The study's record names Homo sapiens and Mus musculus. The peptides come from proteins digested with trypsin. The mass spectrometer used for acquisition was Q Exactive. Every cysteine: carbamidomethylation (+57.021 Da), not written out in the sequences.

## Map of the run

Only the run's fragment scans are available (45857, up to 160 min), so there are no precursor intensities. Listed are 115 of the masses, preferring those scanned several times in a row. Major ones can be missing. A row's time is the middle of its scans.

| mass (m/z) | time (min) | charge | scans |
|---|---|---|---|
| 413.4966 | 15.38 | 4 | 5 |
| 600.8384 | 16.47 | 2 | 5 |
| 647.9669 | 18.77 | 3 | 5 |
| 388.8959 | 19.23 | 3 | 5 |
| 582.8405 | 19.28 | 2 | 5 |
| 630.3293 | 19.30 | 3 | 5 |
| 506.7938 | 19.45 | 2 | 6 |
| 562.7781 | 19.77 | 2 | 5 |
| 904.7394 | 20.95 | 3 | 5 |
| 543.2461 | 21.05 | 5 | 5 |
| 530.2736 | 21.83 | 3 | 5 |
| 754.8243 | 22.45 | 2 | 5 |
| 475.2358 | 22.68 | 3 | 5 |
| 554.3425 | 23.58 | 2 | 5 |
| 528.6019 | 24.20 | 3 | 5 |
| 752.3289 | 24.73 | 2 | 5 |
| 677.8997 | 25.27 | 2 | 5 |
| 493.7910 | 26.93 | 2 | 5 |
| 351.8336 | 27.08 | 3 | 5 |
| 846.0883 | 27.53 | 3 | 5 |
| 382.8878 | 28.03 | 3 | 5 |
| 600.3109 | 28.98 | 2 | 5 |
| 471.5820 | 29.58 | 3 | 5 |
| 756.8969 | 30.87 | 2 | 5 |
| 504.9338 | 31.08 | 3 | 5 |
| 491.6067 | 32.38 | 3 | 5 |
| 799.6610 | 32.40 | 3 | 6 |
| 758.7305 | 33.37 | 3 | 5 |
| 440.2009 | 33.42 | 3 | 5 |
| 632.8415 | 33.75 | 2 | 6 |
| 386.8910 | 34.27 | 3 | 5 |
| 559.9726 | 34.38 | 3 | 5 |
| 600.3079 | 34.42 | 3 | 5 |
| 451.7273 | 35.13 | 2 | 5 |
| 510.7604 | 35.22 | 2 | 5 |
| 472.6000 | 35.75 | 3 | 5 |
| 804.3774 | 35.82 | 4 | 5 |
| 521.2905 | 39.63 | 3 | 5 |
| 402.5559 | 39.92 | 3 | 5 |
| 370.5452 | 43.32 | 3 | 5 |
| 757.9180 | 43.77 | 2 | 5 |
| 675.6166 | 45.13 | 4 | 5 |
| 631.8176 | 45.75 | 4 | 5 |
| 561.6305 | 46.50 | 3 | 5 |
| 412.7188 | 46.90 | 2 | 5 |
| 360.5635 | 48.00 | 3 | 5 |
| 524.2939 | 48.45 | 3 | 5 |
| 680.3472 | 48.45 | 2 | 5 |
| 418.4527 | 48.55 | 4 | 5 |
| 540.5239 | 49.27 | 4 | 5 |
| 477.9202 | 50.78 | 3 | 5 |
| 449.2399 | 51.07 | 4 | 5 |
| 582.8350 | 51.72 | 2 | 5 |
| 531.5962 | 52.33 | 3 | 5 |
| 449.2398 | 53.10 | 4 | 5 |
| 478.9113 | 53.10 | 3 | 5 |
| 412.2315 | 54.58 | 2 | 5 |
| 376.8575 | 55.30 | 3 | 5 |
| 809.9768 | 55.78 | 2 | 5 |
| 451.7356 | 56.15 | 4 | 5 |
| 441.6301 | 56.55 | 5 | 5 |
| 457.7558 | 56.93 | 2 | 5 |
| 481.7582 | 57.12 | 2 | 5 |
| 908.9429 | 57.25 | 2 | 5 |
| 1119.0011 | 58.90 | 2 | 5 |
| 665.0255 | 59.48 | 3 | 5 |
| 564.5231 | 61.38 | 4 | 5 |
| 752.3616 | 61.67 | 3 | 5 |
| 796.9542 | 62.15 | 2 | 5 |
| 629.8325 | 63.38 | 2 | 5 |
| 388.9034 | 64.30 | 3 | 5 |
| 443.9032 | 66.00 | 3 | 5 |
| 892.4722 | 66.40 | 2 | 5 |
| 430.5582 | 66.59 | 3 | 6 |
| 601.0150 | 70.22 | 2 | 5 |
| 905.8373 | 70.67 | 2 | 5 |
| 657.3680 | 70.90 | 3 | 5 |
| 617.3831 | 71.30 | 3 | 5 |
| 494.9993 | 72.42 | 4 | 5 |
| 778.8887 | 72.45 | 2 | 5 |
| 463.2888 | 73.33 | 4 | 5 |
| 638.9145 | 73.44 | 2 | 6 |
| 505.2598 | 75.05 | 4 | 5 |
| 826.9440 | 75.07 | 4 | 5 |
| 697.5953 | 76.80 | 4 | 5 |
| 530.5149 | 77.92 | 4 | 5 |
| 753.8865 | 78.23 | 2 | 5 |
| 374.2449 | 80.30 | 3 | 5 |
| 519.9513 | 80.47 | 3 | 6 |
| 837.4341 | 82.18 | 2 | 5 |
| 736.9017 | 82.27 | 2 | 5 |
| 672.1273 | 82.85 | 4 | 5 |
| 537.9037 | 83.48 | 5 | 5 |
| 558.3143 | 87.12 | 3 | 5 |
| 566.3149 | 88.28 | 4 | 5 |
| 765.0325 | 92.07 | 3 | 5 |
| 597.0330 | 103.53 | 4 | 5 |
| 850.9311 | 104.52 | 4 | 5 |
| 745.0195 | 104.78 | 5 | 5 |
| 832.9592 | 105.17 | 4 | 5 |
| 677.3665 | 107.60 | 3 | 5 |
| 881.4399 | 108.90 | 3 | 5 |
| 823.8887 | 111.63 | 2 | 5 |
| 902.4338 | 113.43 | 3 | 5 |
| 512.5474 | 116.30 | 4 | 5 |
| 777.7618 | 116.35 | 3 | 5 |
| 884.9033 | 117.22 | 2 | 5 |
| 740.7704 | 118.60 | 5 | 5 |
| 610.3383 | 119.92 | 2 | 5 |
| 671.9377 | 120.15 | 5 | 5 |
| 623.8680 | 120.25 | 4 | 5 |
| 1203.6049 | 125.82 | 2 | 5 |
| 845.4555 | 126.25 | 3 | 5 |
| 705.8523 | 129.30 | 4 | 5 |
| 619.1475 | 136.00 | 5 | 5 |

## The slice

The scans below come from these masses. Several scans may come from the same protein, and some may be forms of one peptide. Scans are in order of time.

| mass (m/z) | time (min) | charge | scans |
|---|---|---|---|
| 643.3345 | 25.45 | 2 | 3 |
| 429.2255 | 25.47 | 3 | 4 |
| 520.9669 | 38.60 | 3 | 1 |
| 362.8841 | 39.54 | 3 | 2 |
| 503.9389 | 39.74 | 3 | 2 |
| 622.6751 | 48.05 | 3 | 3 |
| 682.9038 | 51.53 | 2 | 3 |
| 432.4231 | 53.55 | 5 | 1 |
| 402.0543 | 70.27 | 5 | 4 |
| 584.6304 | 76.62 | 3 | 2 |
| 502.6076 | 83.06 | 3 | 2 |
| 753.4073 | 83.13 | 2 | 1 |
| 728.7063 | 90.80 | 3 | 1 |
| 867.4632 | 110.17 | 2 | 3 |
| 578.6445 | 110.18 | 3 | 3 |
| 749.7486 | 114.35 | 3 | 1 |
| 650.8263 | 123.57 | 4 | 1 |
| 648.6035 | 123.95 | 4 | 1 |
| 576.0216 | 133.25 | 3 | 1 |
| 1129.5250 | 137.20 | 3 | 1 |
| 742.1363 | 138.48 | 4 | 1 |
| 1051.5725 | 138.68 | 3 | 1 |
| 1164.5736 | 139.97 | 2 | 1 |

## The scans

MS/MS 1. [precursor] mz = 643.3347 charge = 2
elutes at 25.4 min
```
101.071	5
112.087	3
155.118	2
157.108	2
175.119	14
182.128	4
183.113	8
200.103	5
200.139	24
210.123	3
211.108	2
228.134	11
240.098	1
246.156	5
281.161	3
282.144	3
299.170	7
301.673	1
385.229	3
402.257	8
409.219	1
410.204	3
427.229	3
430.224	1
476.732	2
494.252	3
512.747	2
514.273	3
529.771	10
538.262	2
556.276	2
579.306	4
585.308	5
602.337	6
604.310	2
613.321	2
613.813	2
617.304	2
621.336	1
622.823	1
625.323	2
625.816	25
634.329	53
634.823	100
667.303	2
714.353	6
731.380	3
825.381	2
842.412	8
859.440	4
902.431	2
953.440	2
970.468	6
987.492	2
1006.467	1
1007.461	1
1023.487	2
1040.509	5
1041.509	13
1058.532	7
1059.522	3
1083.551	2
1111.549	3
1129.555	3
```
Fragment matches: 175.119 y1 | 246.156 y2 | 402.257 y3 | 602.337 y5 | 301.673 y5++ | 731.380 y6 | 859.440 y7 | 430.224 y7++ | 987.492 y8 | 494.252 y8++ | 1058.532 y9 | 529.771 y9++ | 579.306 y10++ | 228.134 b2 | 299.170 b3 | 427.229 b4 | 1040.509 b9 | 1111.549 b10 | 556.276 b10++ | 157.108 y1-H2O | 385.229 y3-NH3 | 514.273 y4-NH3 | 585.308 y5-NH3 | 714.353 y6-NH3 | 842.412 y7-NH3 | 970.468 y8-NH3 | 1041.509 y9-NH3 | 210.123 b2-H2O | 211.108 b2-NH3 | 281.161 b3-H2O | 282.144 b3-NH3 | 409.219 b4-H2O | 410.204 b4-NH3 | 538.262 b5-NH3 | 667.303 b6-NH3 | 1023.487 b9-NH3 | 101.071 a1 | 200.139 a2 | 1083.551 a10 | 634.329 precursor-H2O++ | 634.823 precursor-NH3++ | 200.103 internal AQ | 112.087 imm R-NH3
Sequence: QVAQQEAERAR (prob. 0.99)
From: Prohibitin 1 (PHB1, P35232)

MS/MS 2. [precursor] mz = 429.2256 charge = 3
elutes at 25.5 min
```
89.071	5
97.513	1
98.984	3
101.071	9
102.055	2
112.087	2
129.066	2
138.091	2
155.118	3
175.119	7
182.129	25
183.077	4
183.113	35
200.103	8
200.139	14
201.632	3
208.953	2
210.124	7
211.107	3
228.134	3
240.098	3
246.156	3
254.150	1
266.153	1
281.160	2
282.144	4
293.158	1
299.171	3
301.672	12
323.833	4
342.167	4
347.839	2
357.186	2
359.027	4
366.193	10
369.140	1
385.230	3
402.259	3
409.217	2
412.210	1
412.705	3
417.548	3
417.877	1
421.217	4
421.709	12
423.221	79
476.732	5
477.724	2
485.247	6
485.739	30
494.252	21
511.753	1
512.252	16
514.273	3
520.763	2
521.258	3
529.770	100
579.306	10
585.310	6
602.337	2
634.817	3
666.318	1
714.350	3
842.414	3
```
Same neutral mass as scan 1, at another charge and at about the same time. Recurring here: that scan's y1, y2, y3, y5, y5++, y8++, y9++ and y10++.
Fragment matches: 175.119 y1 | 246.156 y2 | 402.259 y3 | 201.632 y3++ | 266.153 y4++ | 602.337 y5 | 301.672 y5++ | 366.193 y6++ | 494.252 y8++ | 529.770 y9++ | 579.306 y10++ | 228.134 b2 | 299.171 b3 | 520.763 b9++ | 385.230 y3-NH3 | 514.273 y4-NH3 | 585.310 y5-NH3 | 293.158 y5-NH3++ | 714.350 y6-NH3 | 357.186 y6-H2O++ | 842.414 y7-NH3 | 421.217 y7-H2O++ | 421.709 y7-NH3++ | 485.247 y8-H2O++ | 485.739 y8-NH3++ | 521.258 y9-NH3++ | 210.124 b2-H2O | 211.107 b2-NH3 | 281.160 b3-H2O | 282.144 b3-NH3 | 409.217 b4-H2O | 666.318 b6-H2O | 511.753 b9-H2O++ | 101.071 a1 | 200.139 a2 | 423.221 precursor-H2O+++ | 200.103 internal AQ | 102.055 imm E | 112.087 imm R-NH3
Sequence: QVAQQEAERAR (prob. 0.99)
From: Prohibitin 1 (PHB1, P35232)

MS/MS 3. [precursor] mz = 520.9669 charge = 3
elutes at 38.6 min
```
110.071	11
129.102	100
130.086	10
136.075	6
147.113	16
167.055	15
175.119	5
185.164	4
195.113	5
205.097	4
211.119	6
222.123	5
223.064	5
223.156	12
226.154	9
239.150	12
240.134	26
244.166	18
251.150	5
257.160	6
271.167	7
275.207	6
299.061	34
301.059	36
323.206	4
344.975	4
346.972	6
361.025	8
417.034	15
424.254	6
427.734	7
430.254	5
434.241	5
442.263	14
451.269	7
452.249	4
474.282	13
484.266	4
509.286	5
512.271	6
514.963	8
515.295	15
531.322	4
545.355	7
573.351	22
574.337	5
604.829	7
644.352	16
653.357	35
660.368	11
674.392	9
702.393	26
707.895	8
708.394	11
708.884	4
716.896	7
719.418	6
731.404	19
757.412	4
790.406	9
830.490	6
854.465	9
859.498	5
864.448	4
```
Fragment matches: 147.113 y1 | 275.207 y2 | 531.322 y4 | 660.368 y5 | 731.404 y6 | 859.498 y7 | 430.254 y7++ | 474.282 b4 | 573.351 b5 | 702.393 b6 | 830.490 b7 | 451.269 b8++ | 707.895 b12++ | 129.102 y1-H2O | 130.086 y1-NH3 | 211.119 b2-NH3 | 442.263 b8-H2O++ | 545.355 a5 | 514.963 precursor-H2O+++ | 515.295 precursor-NH3+++ | 708.394 b12++ iso1
Sequence: ARFVVEKAEQQKK (prob. 0.99)
From: Prohibitin 1 (PHB1, P35232)

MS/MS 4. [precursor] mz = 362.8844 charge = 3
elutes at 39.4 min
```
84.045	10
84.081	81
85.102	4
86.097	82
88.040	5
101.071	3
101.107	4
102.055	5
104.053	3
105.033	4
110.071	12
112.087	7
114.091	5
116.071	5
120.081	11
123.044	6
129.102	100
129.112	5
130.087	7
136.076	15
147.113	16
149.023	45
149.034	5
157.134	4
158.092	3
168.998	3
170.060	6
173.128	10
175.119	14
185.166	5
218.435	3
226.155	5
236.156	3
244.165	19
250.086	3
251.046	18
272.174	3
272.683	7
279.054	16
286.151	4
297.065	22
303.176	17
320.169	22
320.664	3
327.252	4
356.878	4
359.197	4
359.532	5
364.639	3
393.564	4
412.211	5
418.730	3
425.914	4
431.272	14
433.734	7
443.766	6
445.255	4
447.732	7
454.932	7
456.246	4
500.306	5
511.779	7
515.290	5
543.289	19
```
Fragment matches: 175.119 y1 | 303.176 y2 | 431.272 y3 | 272.683 y4++ | 443.766 y7++ | 500.306 y8++ | 543.289 b5 | 158.092 y1-NH3 | 286.151 y2-NH3 | 173.128 a2 | 515.290 a5 | 356.878 precursor-H2O+++ | 84.045 imm E-H2O | 84.081 imm K-NH3 | 86.097 imm L/I | 101.071 imm Q | 101.107 imm K | 102.055 imm E | 112.087 imm R-NH3
Sequence: SLRGELKQR (prob. 0.99)
From: 5-formyltetrahydrofolate cyclo-ligase (MTHFS, P49914)

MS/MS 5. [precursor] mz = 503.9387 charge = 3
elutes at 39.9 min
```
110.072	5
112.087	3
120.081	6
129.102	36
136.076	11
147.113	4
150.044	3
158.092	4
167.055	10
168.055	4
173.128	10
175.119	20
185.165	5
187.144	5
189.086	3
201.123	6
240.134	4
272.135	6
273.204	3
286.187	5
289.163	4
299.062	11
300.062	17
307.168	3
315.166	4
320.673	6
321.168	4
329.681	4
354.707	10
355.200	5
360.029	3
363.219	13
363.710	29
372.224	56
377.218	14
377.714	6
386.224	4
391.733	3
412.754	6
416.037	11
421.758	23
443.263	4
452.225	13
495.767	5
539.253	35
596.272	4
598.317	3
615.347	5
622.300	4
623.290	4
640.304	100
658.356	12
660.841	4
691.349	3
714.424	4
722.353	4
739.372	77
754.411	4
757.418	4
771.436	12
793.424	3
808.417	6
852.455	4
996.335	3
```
Fragment matches: 175.119 y1 | 289.163 y2 | 452.225 y3 | 539.253 y4 | 640.304 y5 | 739.372 y6 | 852.455 y7 | 598.317 y10++ | 691.349 y12++ | 315.166 b3 | 443.263 b4 | 658.356 b6 | 329.681 b6++ | 771.436 b7 | 386.224 b7++ | 158.092 y1-NH3 | 272.135 y2-NH3 | 622.300 y5-H2O | 623.290 y5-NH3 | 722.353 y6-NH3 | 320.673 b6-H2O++ | 321.168 b6-NH3++ | 754.411 b7-NH3 | 377.218 b7-H2O++ | 377.714 b7-NH3++ | 173.128 internal VT-CO | 189.086 internal TS | 201.123 internal VT | 112.087 imm R-NH3 | 136.076 imm Y
Sequence: KGEKNTIVTSYNR (prob. 0.99)
From: Aconitate hydratase, mitochondrial (ACO2, Q99798)

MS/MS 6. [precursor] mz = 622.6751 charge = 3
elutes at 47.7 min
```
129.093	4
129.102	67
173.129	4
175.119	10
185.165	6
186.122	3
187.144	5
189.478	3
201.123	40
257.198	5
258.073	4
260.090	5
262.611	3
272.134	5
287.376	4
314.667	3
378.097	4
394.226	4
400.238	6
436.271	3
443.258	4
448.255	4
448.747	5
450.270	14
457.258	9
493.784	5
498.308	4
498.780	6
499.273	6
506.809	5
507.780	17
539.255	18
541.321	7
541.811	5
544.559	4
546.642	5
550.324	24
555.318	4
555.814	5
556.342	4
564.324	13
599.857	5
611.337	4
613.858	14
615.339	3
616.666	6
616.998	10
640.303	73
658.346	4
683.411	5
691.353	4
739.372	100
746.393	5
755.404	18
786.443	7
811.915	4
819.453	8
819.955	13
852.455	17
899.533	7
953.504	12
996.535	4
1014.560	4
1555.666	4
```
Against scan 5, the neutral mass is about 356.21 Da heavier. Recurring here: scan 5's y1, y4, y5, y6, y7 and y12++. Shifted by that mass, divided by the ion's charge: that scan's b6 to 1014.560 (b9 here), b6++ to 507.780 (b9++ here), b7++ to 564.324 (b10++ here).
Fragment matches: 175.119 y1 | 539.255 y4 | 640.303 y5 | 739.372 y6 | 852.455 y7 | 953.504 y8 | 691.353 y12++ | 755.404 y13++ | 819.453 y14++ | 400.238 b7++ | 457.258 b8++ | 1014.560 b9 | 507.780 b9++ | 564.324 b10++ | 613.858 b11++ | 272.134 y2-NH3 | 746.393 y13-H2O++ | 448.255 b8-H2O++ | 448.747 b8-NH3++ | 498.780 b9-H2O++ | 499.273 b9-NH3++ | 555.318 b10-H2O++ | 555.814 b10-NH3++ | 201.123 a2 | 616.666 precursor-H2O+++ | 616.998 precursor-NH3+++ | 186.122 internal KG | 257.198 internal KK | 443.258 internal KKGE | 819.955 y14++ iso1
Sequence: DIKKGEKNTIVTSYNR (prob. 0.99)
From: Aconitate hydratase, mitochondrial (ACO2, Q99798)

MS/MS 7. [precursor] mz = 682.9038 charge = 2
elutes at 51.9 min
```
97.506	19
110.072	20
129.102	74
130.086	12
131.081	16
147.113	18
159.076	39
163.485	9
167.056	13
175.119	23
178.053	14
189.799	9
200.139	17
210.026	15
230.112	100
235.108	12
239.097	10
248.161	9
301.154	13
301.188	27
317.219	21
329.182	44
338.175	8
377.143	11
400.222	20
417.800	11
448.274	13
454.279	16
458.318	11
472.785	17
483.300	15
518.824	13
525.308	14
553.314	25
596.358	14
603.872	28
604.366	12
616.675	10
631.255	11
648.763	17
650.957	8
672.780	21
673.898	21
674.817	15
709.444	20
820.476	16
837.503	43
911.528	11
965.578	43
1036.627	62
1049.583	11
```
Fragment matches: 147.113 y1 | 317.219 y3 | 454.279 y4 | 525.308 y5 | 709.444 y7 | 837.503 y8 | 965.578 y9 | 483.300 y9++ | 1036.627 y10 | 518.824 y10++ | 603.872 y12++ | 159.076 b2 | 230.112 b3 | 329.182 b4 | 400.222 b5 | 911.528 b10 | 553.314 b12++ | 129.102 y1-H2O | 130.086 y1-NH3 | 820.476 y8-NH3 | 131.081 a2 | 301.188 a4 | 673.898 precursor-H2O++ | 200.139 internal AK | 110.072 imm H
Sequence: SAAVAKQALAHGLK (prob. 0.99)
From: Aconitate hydratase, mitochondrial (ACO2, Q99798)

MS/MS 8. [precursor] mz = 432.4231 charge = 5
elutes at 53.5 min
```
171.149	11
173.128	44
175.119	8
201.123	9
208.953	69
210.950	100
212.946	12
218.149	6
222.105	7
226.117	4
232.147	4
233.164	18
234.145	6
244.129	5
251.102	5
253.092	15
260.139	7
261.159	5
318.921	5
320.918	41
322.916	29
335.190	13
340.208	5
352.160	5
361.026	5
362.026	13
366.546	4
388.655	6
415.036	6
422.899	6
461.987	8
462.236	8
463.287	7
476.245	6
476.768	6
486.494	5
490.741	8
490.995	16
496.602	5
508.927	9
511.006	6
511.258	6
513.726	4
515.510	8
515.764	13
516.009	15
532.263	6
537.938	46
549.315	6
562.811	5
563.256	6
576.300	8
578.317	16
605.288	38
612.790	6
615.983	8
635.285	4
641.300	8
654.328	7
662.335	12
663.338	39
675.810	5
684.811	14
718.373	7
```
Fragment matches: 234.145 y2 | 335.190 y3 | 463.287 y4 | 232.147 y4++ | 578.317 y5 | 226.117 b4++ | 612.790 b10++ | 662.335 b11++ | 171.149 a2
Sequence: VVDHYENPRNVGSLDKTSK (prob. 0.90)
From: Iron-sulfur cluster assembly enzyme ISCU (ISCU, Q9H1K1)

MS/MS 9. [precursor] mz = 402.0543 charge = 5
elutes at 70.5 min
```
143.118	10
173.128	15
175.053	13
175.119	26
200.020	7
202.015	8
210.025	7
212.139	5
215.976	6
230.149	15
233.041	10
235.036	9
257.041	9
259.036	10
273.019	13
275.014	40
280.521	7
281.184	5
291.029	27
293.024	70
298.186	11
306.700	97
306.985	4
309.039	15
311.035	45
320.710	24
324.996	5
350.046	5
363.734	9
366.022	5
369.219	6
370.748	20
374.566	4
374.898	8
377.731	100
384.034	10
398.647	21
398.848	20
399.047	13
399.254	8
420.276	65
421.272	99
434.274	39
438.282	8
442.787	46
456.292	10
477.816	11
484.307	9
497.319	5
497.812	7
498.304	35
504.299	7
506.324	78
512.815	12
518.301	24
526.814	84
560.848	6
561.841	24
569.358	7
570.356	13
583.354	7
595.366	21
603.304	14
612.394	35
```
Fragment matches: 175.119 y1 | 612.394 y5 | 306.700 y5++ | 456.292 y12+++ | 595.366 y5-NH3 | 298.186 y5-NH3++ | 526.814 y9-NH3++ | 560.848 b11-NH3++ | 398.647 precursor-NH3^5 | 438.282 internal PRAL | 398.848 precursor-NH3^5 iso1 | 399.047 precursor-NH3^5 iso2
Sequence: VMLPKAALLVTTRPRALR (prob. 0.60)
From: NACHT, LRR and PYD domains-containing protein 2 (NLRP2, Q9NX02), if the peptide is right

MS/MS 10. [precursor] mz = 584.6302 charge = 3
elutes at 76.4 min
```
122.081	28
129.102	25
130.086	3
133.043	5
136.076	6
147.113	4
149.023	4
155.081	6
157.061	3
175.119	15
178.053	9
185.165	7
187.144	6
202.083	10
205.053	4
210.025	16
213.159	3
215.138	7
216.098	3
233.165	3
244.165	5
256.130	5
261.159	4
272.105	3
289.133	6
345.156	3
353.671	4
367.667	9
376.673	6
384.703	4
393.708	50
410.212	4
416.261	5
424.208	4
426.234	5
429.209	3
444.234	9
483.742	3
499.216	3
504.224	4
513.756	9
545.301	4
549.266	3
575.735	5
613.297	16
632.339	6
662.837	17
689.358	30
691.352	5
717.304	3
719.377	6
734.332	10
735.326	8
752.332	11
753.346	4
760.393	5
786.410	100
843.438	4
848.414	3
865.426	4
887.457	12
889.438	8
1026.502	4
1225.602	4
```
Fragment matches: 175.119 y1 | 416.261 y3 | 545.301 y4 | 632.339 y5 | 689.358 y6 | 786.410 y7 | 393.708 y7++ | 887.457 y8 | 444.234 y8++ | 289.133 b2 | 504.224 b4 | 752.332 b6 | 376.673 b6++ | 865.426 b7 | 483.742 b8++ | 384.703 y7-H2O++ | 272.105 b2-NH3 | 734.332 b6-H2O | 367.667 b6-H2O++ | 424.208 b7-H2O++ | 133.043 a1 | 155.081 internal PG | 187.144 internal TI-CO | 215.138 internal TI | 216.098 internal SQ | 256.130 internal TPG | 499.216 internal PGSEQ
Sequence: CKSQFTITPGSEQIR (prob. 0.99)
From: Aconitate hydratase, mitochondrial (ACO2, Q99798)

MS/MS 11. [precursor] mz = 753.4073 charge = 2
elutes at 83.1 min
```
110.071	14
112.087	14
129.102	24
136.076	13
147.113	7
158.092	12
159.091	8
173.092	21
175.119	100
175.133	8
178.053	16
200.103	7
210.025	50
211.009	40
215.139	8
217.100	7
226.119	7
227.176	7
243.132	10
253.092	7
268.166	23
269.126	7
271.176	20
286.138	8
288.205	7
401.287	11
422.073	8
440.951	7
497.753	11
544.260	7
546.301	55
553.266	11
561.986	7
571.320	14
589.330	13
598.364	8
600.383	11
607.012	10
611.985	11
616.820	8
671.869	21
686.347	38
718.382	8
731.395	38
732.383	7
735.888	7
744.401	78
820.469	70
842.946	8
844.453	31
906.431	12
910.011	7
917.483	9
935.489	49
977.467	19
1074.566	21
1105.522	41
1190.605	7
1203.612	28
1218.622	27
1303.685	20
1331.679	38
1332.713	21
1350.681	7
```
Fragment matches: 175.119 y1 | 288.205 y2 | 401.287 y3 | 600.383 y5 | 820.469 y7 | 935.489 y8 | 546.301 y9++ | 173.092 b2 | 571.320 b5 | 686.347 b6 | 906.431 b8 | 977.467 b9 | 1105.522 b10 | 553.266 b10++ | 1218.622 b11 | 158.092 y1-NH3 | 271.176 y2-NH3 | 917.483 y8-H2O | 1074.566 y9-NH3 | 1203.612 y10-NH3 | 268.166 b3-H2O | 544.260 b10-H2O++ | 744.401 precursor-H2O++ | 200.103 internal AQ | 215.139 internal TI | 227.176 internal IL | 243.132 internal IE | 112.087 imm R-NH3 | 136.076 imm Y
Sequence: ATIERDGYAQILR (prob. 0.99)
From: Aconitate hydratase, mitochondrial (ACO2, Q99798)

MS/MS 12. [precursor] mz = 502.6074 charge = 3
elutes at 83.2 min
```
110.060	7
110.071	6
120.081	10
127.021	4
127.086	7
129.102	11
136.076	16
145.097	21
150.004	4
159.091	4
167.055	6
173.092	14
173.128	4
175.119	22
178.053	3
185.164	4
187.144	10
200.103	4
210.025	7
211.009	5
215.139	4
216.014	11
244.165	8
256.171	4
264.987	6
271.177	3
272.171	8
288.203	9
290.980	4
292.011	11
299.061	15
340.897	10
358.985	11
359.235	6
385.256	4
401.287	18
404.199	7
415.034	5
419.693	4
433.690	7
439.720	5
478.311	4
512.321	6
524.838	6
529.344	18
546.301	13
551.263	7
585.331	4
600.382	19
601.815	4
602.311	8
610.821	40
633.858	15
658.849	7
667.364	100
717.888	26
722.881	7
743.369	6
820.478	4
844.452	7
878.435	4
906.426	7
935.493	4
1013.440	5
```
The same neutral mass as scan 11, in a different charge state and at about the same time. The peaks in common include that scan's b2, b8, y1, y2, y3, y5, y8 and y9++.
Fragment matches: 175.119 y1 | 288.203 y2 | 401.287 y3 | 529.344 y4 | 600.382 y5 | 935.493 y8 | 546.301 y9++ | 610.821 y10++ | 667.364 y11++ | 717.888 y12++ | 173.092 b2 | 743.369 b7 | 906.426 b8 | 271.177 y2-NH3 | 512.321 y4-NH3 | 601.815 y10-H2O++ | 602.311 y10-NH3++ | 658.849 y11-NH3++ | 145.097 a2 | 878.435 a8 | 187.144 internal TI-CO | 200.103 internal AQ | 215.139 internal TI | 136.076 imm Y
Sequence: ATIERDGYAQILR (prob. 0.99)
From: Aconitate hydratase, mitochondrial (ACO2, Q99798)

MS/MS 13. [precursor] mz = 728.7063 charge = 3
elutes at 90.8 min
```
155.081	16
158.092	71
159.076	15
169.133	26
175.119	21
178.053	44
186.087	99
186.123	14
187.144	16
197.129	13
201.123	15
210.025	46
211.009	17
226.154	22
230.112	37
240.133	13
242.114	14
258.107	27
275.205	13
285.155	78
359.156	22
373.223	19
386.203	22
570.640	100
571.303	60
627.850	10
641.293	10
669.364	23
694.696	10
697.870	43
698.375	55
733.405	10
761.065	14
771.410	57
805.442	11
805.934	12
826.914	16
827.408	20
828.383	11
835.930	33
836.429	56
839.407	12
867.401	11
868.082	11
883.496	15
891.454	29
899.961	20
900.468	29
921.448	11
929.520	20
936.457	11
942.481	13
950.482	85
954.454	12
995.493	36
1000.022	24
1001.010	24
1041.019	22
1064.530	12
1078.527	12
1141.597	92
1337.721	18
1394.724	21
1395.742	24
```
Fragment matches: 275.205 y2 | 929.520 y7 | 1141.597 y9 | 571.303 y9++ | 1337.721 y11 | 669.364 y11++ | 697.870 y12++ | 771.410 y13++ | 835.930 y14++ | 899.961 y15++ | 950.482 y16++ | 1000.022 y17++ | 186.087 b2 | 285.155 b3 | 386.203 b4 | 827.408 y14-NH3++ | 891.454 y15-NH3++ | 158.092 a2 | 155.081 internal GP | 169.133 internal PV-CO | 197.129 internal PV | 201.123 internal VT | 230.112 internal TQ | 258.107 internal QE | 359.156 internal TQE | 698.375 y12++ iso1 | 836.429 y14++ iso1 | 900.468 y15++ iso1
Sequence: NAVTQEFGPVPDTARYYKK (prob. 0.99)
From: Aconitate hydratase, mitochondrial (ACO2, Q99798)

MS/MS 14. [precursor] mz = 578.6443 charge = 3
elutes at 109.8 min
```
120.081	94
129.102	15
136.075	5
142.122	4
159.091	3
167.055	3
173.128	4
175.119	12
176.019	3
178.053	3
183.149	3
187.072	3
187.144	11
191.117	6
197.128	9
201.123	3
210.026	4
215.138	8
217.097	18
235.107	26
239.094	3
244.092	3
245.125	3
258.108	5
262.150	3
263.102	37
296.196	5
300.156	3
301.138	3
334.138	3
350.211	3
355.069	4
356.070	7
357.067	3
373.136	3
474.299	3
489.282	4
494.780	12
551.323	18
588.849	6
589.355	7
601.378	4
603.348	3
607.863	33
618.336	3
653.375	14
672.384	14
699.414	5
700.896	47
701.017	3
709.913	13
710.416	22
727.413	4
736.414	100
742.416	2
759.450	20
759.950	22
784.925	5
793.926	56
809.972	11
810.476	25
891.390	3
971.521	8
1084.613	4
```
Fragment matches: 175.119 y1 | 262.150 y2 | 474.299 y4 | 603.348 y5 | 759.450 y6 | 494.780 y8++ | 551.323 y9++ | 607.863 y10++ | 672.384 y11++ | 700.896 y12++ | 736.414 y13++ | 793.926 y14++ | 263.102 b2 | 334.138 b3 | 245.125 y2-NH3 | 742.416 y6-NH3 | 971.521 y8-NH3 | 1084.613 y9-NH3 | 727.413 y13-H2O++ | 784.925 y14-H2O++ | 235.107 a2 | 187.072 internal DA | 187.144 internal IT-CO | 197.128 internal IT-H2O | 215.138 internal IT | 244.092 internal DAG | 258.108 internal AGE | 300.156 internal GEL | 373.136 internal DAGE | 120.081 imm F
Sequence: FDAGELITQRELVSR (prob. 0.99)
From: Prohibitin 1 (PHB1, P35232)

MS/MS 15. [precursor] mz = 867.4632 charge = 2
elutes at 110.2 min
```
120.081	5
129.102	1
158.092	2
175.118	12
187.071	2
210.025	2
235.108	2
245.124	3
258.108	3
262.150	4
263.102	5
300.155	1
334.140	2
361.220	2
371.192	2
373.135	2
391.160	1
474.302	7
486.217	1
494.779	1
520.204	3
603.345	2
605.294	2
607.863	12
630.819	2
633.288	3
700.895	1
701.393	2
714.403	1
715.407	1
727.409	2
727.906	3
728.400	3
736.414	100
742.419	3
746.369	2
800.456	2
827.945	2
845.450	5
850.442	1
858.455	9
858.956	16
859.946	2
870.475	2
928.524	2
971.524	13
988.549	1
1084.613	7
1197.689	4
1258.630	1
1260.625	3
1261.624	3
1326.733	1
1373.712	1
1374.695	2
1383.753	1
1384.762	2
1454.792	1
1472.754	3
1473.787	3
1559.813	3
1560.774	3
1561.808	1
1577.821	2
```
Same neutral mass as scan 14, in a different charge state and at about the same time. Recurring here: that scan's y1, y2, y4, y5, y8++, y10++, y12++ and y13++.
Fragment matches: 175.118 y1 | 262.150 y2 | 361.220 y3 | 474.302 y4 | 603.345 y5 | 988.549 y8 | 494.779 y8++ | 607.863 y10++ | 700.895 y12++ | 736.414 y13++ | 263.102 b2 | 334.140 b3 | 391.160 b4 | 520.204 b5 | 633.288 b6 | 746.369 b7 | 1260.625 b11 | 630.819 b11++ | 1373.712 b12 | 1559.813 b14 | 158.092 y1-NH3 | 245.124 y2-NH3 | 742.419 y6-NH3 | 870.475 y7-NH3 | 971.524 y8-NH3 | 1084.613 y9-NH3 | 1197.689 y10-NH3 | 1326.733 y11-NH3 | 1383.753 y12-NH3 | 727.409 y13-H2O++ | 727.906 y13-NH3++ | 235.108 a2 | 605.294 a6 | 858.455 precursor-H2O++ | 858.956 precursor-NH3++ | 187.071 internal DA | 258.108 internal AGE | 300.155 internal GEL | 371.192 internal AGEL | 373.135 internal DAGE | 120.081 imm F | 701.393 y12++ iso1 | 1261.624 b11 iso1 | 1384.762 y12-NH3 iso1
Sequence: FDAGELITQRELVSR (prob. 0.99)
From: Prohibitin 1 (PHB1, P35232)

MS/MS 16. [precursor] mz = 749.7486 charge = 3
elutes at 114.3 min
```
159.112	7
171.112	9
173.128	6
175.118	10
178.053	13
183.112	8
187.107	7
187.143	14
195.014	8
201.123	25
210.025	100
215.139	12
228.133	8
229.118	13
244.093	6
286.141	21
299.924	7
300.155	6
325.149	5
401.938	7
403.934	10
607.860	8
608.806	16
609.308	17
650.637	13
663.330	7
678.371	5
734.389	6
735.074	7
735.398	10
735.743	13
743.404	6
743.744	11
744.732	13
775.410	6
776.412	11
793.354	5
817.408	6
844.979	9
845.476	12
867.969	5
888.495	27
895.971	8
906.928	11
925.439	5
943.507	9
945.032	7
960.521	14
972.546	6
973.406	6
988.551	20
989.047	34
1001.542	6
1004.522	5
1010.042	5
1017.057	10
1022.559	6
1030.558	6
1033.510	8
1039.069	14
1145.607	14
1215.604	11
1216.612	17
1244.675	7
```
Fragment matches: 175.118 y1 | 988.551 y8 | 607.860 y10++ | 1030.558 y18++ | 187.107 b2 | 775.410 b7 | 1145.607 b11 | 943.507 b17++ | 735.398 b14-H2O++ | 159.112 a2 | 743.404 precursor-H2O+++ | 743.744 precursor-NH3+++ | 776.412 b7 iso1
Sequence: SVVARFDAGELITQRELVSR isolated at M+1 (prob. 0.80)
From: Prohibitin 1 (PHB1, P35232), if the peptide is right

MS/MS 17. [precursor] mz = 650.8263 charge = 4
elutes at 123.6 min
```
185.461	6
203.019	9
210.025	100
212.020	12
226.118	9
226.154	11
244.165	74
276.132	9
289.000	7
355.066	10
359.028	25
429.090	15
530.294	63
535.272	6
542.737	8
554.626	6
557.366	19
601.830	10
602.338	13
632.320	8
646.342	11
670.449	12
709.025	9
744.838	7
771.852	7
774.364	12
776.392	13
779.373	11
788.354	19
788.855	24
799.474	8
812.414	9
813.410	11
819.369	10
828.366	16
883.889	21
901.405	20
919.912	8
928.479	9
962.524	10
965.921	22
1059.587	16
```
Fragment matches: 244.165 y2 | 557.366 y5 | 670.449 y6 | 276.132 b2 | 744.838 b12++ | 788.354 b13++ | 901.405 b15++ | 965.921 b16++ | 226.154 y2-H2O | 828.366 b14-NH3++ | 788.855 b13++ iso1
Sequence: FQSNHMDMVRIESPEEISLLPK (prob. 0.90)
From: 5-formyltetrahydrofolate cyclo-ligase (MTHFS, P49914)

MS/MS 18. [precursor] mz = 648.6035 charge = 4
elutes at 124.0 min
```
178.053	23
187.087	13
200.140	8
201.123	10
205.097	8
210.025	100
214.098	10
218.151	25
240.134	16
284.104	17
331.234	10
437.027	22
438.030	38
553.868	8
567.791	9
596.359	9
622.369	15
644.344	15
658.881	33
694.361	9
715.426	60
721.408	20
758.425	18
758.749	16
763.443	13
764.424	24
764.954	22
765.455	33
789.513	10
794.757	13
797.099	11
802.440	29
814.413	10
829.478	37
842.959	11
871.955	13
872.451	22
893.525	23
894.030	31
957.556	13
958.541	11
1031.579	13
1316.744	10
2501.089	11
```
Fragment matches: 218.151 y2 | 331.234 y3 | 1316.744 y12 | 658.881 y12++ | 715.426 y13++ | 764.954 y14++ | 829.478 y15++ | 893.525 y16++ | 957.556 y17++ | 721.408 y19+++ | 764.424 y20+++ | 802.440 y21+++ | 200.140 y2-H2O | 201.123 y2-NH3 | 284.104 b2-NH3 | 644.344 precursor-NH3++++ | 765.455 y14++ iso1 | 894.030 y16++ iso1
Sequence: WNETFQKEVIGSRLETTQLLAK (prob. 0.99)
From: Epimerase family protein SDR39U1 (SDR39U1, Q9NRG7)

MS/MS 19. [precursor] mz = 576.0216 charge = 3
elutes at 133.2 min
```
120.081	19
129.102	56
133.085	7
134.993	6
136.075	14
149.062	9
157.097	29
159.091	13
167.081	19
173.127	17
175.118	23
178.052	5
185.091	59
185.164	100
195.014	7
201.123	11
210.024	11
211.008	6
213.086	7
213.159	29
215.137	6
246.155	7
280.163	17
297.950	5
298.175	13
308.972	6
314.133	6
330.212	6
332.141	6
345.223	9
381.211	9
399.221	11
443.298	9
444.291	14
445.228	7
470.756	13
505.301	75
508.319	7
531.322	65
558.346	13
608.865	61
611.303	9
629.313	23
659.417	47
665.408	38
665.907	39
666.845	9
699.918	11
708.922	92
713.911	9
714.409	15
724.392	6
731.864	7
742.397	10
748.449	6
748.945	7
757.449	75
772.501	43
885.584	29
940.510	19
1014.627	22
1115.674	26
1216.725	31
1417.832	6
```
Fragment matches: 175.118 y1 | 246.155 y2 | 345.223 y3 | 444.291 y4 | 531.322 y5 | 659.417 y6 | 330.212 y6++ | 772.501 y7 | 885.584 y8 | 443.298 y8++ | 1014.627 y9 | 1115.674 y10 | 558.346 y10++ | 1216.725 y11 | 608.865 y11++ | 665.408 y12++ | 708.922 y13++ | 757.449 y14++ | 505.301 y14+++ | 213.159 b2 | 699.918 y13-H2O++ | 748.449 y14-H2O++ | 185.164 a2 | 157.097 internal PS-CO | 167.081 internal PS-H2O | 173.127 internal SI-CO | 185.091 internal PS | 201.123 internal SI | 215.137 internal IT | 280.163 internal LPS-H2O | 298.175 internal LPS | 399.221 internal PSIT | 445.228 internal ITTE | 629.313 internal PSITTE | 665.907 y12++ iso1 | 748.945 y14-H2O++ iso1
Sequence: VLPSITTEILKSVVAR (prob. 0.99)
From: Prohibitin 1 (PHB1, P35232)

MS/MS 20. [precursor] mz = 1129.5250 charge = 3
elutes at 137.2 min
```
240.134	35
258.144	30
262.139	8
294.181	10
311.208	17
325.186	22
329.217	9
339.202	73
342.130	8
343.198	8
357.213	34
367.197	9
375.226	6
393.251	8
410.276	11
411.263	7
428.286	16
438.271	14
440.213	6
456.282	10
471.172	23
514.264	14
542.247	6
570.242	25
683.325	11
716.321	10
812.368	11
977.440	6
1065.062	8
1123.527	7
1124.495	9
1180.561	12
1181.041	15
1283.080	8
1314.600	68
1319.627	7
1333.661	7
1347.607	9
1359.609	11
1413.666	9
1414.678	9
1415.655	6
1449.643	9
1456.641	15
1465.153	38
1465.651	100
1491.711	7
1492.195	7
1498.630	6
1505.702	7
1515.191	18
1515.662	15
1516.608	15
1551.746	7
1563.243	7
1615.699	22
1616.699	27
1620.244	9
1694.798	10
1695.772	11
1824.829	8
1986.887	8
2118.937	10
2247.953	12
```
Fragment matches: 367.197 y3 | 514.264 y4 | 716.321 y6 | 1314.600 y11 | 1413.666 y12 | 1986.887 y17 | 1515.662 y26++ | 258.144 b3 | 357.213 b4 | 456.282 b5 | 240.134 b3-H2O | 339.202 b4-H2O | 438.271 b5-H2O | 329.217 a4 | 428.286 a5 | 342.130 internal PDE | 471.172 internal PDEE | 570.242 internal PDEEV | 683.325 internal PDEEVI | 1414.678 y12 iso1
Sequence: GLSVVPDEEVIDM[Oxidation]YEGSHVPLEQMSDFYGK (prob. 0.90)
From: 5'-nucleotidase domain-containing protein 3 (Nt5dc3, Q3UHB1, Mus musculus)

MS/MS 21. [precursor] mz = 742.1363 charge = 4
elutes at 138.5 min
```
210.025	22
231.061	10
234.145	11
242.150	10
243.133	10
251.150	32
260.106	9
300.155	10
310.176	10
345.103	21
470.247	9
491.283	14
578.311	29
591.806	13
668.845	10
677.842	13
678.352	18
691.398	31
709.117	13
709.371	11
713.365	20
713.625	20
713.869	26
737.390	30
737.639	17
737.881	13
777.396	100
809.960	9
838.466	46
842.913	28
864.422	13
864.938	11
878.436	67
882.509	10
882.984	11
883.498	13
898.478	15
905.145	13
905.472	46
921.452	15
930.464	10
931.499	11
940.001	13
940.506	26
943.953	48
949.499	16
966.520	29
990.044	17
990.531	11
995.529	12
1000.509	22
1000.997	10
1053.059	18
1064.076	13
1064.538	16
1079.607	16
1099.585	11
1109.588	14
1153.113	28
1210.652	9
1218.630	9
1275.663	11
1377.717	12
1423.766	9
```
Fragment matches: 234.145 y2 | 491.283 y5 | 578.311 y6 | 691.398 y7 | 838.466 y8 | 966.520 y9 | 1079.607 y10 | 1210.652 y11 | 591.806 b10++ | 677.842 b12++ | 713.365 b13++ | 777.396 b14++ | 842.913 b15++ | 878.436 b16++ | 943.953 b17++ | 1000.509 b18++ | 1064.538 b19++ | 949.499 y9-NH3 | 668.845 b12-H2O++ | 737.639 precursor-H2O++++ | 737.881 precursor-NH3++++ | 242.150 internal LQ | 260.106 internal MQ | 713.869 b13++ iso1
Sequence: LRPDRVAMQDATAQMAMLQFISSGLSK (prob. 0.90)
From: Aconitate hydratase, mitochondrial (ACO2, Q99798)

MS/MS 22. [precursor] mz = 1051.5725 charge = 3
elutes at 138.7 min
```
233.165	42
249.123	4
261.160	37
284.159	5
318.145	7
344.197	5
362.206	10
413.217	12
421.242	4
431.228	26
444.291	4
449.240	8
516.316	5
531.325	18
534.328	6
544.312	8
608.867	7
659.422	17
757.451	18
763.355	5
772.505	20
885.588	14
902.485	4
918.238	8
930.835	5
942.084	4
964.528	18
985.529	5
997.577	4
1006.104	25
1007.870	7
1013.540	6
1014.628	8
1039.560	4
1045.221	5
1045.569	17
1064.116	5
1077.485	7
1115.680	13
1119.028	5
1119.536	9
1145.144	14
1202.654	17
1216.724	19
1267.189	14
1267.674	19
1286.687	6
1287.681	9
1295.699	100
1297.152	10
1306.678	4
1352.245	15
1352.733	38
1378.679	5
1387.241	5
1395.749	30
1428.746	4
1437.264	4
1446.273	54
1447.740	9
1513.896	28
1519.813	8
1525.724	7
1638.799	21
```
Fragment matches: 444.291 y4 | 531.325 y5 | 659.422 y6 | 772.505 y7 | 885.588 y8 | 1014.628 y9 | 1115.680 y10 | 1216.724 y11 | 608.867 y11++ | 1513.896 y14 | 757.451 y14++ | 1006.104 y18++ | 1145.144 y20++ | 1202.654 y21++ | 1267.189 y22++ | 1295.699 y23++ | 1352.245 y24++ | 1395.749 y25++ | 930.835 y25+++ | 1446.273 y26++ | 1519.813 y27++ | 1013.540 y27+++ | 261.160 b2 | 362.206 b3 | 449.240 b4 | 1525.724 b13 | 763.355 b13++ | 1638.799 b14 | 997.577 y18-NH3++ | 1286.687 y23-H2O++ | 1387.241 y25-NH3++ | 1437.264 y26-H2O++ | 344.197 b3-H2O | 431.228 b4-H2O | 544.312 b5-H2O | 233.165 a2 | 421.242 a4 | 1045.221 precursor-H2O+++ | 1045.569 precursor-NH3+++ | 249.123 internal FT
Sequence: IFTSIGEDYDERVLPSITTEILKSVVAR isolated at M+1 (prob. 0.99)
From: Prohibitin 1 (PHB1, P35232)

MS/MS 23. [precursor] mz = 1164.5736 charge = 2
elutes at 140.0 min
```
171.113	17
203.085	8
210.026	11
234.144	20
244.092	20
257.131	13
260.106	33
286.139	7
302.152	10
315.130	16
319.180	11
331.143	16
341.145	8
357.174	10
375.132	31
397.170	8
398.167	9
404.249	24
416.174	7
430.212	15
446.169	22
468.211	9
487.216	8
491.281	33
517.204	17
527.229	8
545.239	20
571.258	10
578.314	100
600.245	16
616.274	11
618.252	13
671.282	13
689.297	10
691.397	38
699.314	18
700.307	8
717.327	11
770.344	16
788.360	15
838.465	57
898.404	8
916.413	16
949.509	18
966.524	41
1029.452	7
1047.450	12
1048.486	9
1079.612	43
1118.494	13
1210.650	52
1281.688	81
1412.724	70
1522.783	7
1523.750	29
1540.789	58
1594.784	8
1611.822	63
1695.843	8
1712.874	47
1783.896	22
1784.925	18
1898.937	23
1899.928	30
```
Against scan 21, this peptide measures about 637.38 Da lighter. Recurring here: scan 21's y2, y5, y6, y7, y8, y9, y10 and y11.
Fragment matches: 234.144 y2 | 404.249 y4 | 491.281 y5 | 578.314 y6 | 691.397 y7 | 838.465 y8 | 966.524 y9 | 1079.612 y10 | 1210.650 y11 | 1281.688 y12 | 1412.724 y13 | 1540.789 y14 | 1611.822 y15 | 1712.874 y16 | 1783.896 y17 | 1898.937 y18 | 171.113 b2 | 302.152 b3 | 430.212 b4 | 545.239 b5 | 616.274 b6 | 717.327 b7 | 788.360 b8 | 916.413 b9 | 1047.450 b10 | 1118.494 b11 | 1522.783 y14-H2O | 1523.750 y14-NH3 | 1594.784 y15-NH3 | 1695.843 y16-NH3 | 527.229 b5-H2O | 699.314 b7-H2O | 770.344 b8-H2O | 898.404 b9-H2O | 1029.452 b10-H2O | 203.085 internal AM | 244.092 internal QD | 260.106 internal MQ | 315.130 internal QDA | 331.143 internal AMQ | 375.132 internal MQD | 416.174 internal QDAT | 446.169 internal AMQD | 1899.928 y18 iso1
Sequence: VAMQDATAQMAMLQFISSGLSK (prob. 0.99)
From: Aconitate hydratase, mitochondrial (ACO2, Q99798)

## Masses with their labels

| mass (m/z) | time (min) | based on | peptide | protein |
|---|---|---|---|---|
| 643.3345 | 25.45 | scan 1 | QVAQQEAERAR | PHB1 |
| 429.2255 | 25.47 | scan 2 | QVAQQEAERAR | PHB1 |
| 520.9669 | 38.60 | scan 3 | ARFVVEKAEQQKK | PHB1 |
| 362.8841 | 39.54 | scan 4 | SLRGELKQR | MTHFS |
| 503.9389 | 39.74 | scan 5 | KGEKNTIVTSYNR | ACO2 |
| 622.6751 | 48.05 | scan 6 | DIKKGEKNTIVTSYNR | ACO2 |
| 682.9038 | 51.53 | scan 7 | SAAVAKQALAHGLK | ACO2 |
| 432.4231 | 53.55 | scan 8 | VVDHYENPRNVGSLDKTSK | ISCU |
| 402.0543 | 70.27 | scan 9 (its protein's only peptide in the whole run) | VMLPKAALLVTTRPRALR (uncertain) | NLRP2, if the peptide is right (rests on one peptide) |
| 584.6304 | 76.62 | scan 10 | CKSQFTITPGSEQIR | ACO2 |
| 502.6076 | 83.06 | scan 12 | ATIERDGYAQILR | ACO2 |
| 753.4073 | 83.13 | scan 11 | ATIERDGYAQILR | ACO2 |
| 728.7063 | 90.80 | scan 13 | NAVTQEFGPVPDTARYYKK | ACO2 |
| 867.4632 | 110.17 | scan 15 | FDAGELITQRELVSR | PHB1 |
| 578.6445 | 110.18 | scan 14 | FDAGELITQRELVSR | PHB1 |
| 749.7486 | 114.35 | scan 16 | SVVARFDAGELITQRELVSR isolated at M+1 (uncertain) | PHB1, if the peptide is right |
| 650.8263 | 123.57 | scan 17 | FQSNHMDMVRIESPEEISLLPK | MTHFS |
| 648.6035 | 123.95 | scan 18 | WNETFQKEVIGSRLETTQLLAK | SDR39U1 |
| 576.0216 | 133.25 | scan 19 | VLPSITTEILKSVVAR | PHB1 |
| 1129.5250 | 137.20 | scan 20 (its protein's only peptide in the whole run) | GLSVVPDEEVIDM[Oxidation]YEGSHVPLEQMSDFYGK | Nt5dc3 (rests on one peptide) |
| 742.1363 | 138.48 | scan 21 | LRPDRVAMQDATAQMAMLQFISSGLSK | ACO2 |
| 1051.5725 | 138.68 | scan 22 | IFTSIGEDYDERVLPSITTEILKSVVAR isolated at M+1 | PHB1 |
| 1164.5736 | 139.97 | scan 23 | VAMQDATAQMAMLQFISSGLSK | ACO2 |

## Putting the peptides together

- Scans 1, 2, 3, 14, 15, 19 and 22: 5 peptides of Prohibitin 1 (PHB1, P35232). These scans cover residues 106-148 and 187-208 of its 272 residues. Scan 16 may belong here too.
- Scans 4 and 17: 2 peptides of 5-formyltetrahydrofolate cyclo-ligase (MTHFS, P49914). These scans cover residues 12-20 and 85-106 of its 203 residues.
- Scans 5, 6, 7, 10, 11, 12, 13, 21 and 23: 8 peptides of Aconitate hydratase, mitochondrial (ACO2, Q99798). These scans cover residues 91-117, 396-437, 459-474 and 634-652 of its 780 residues.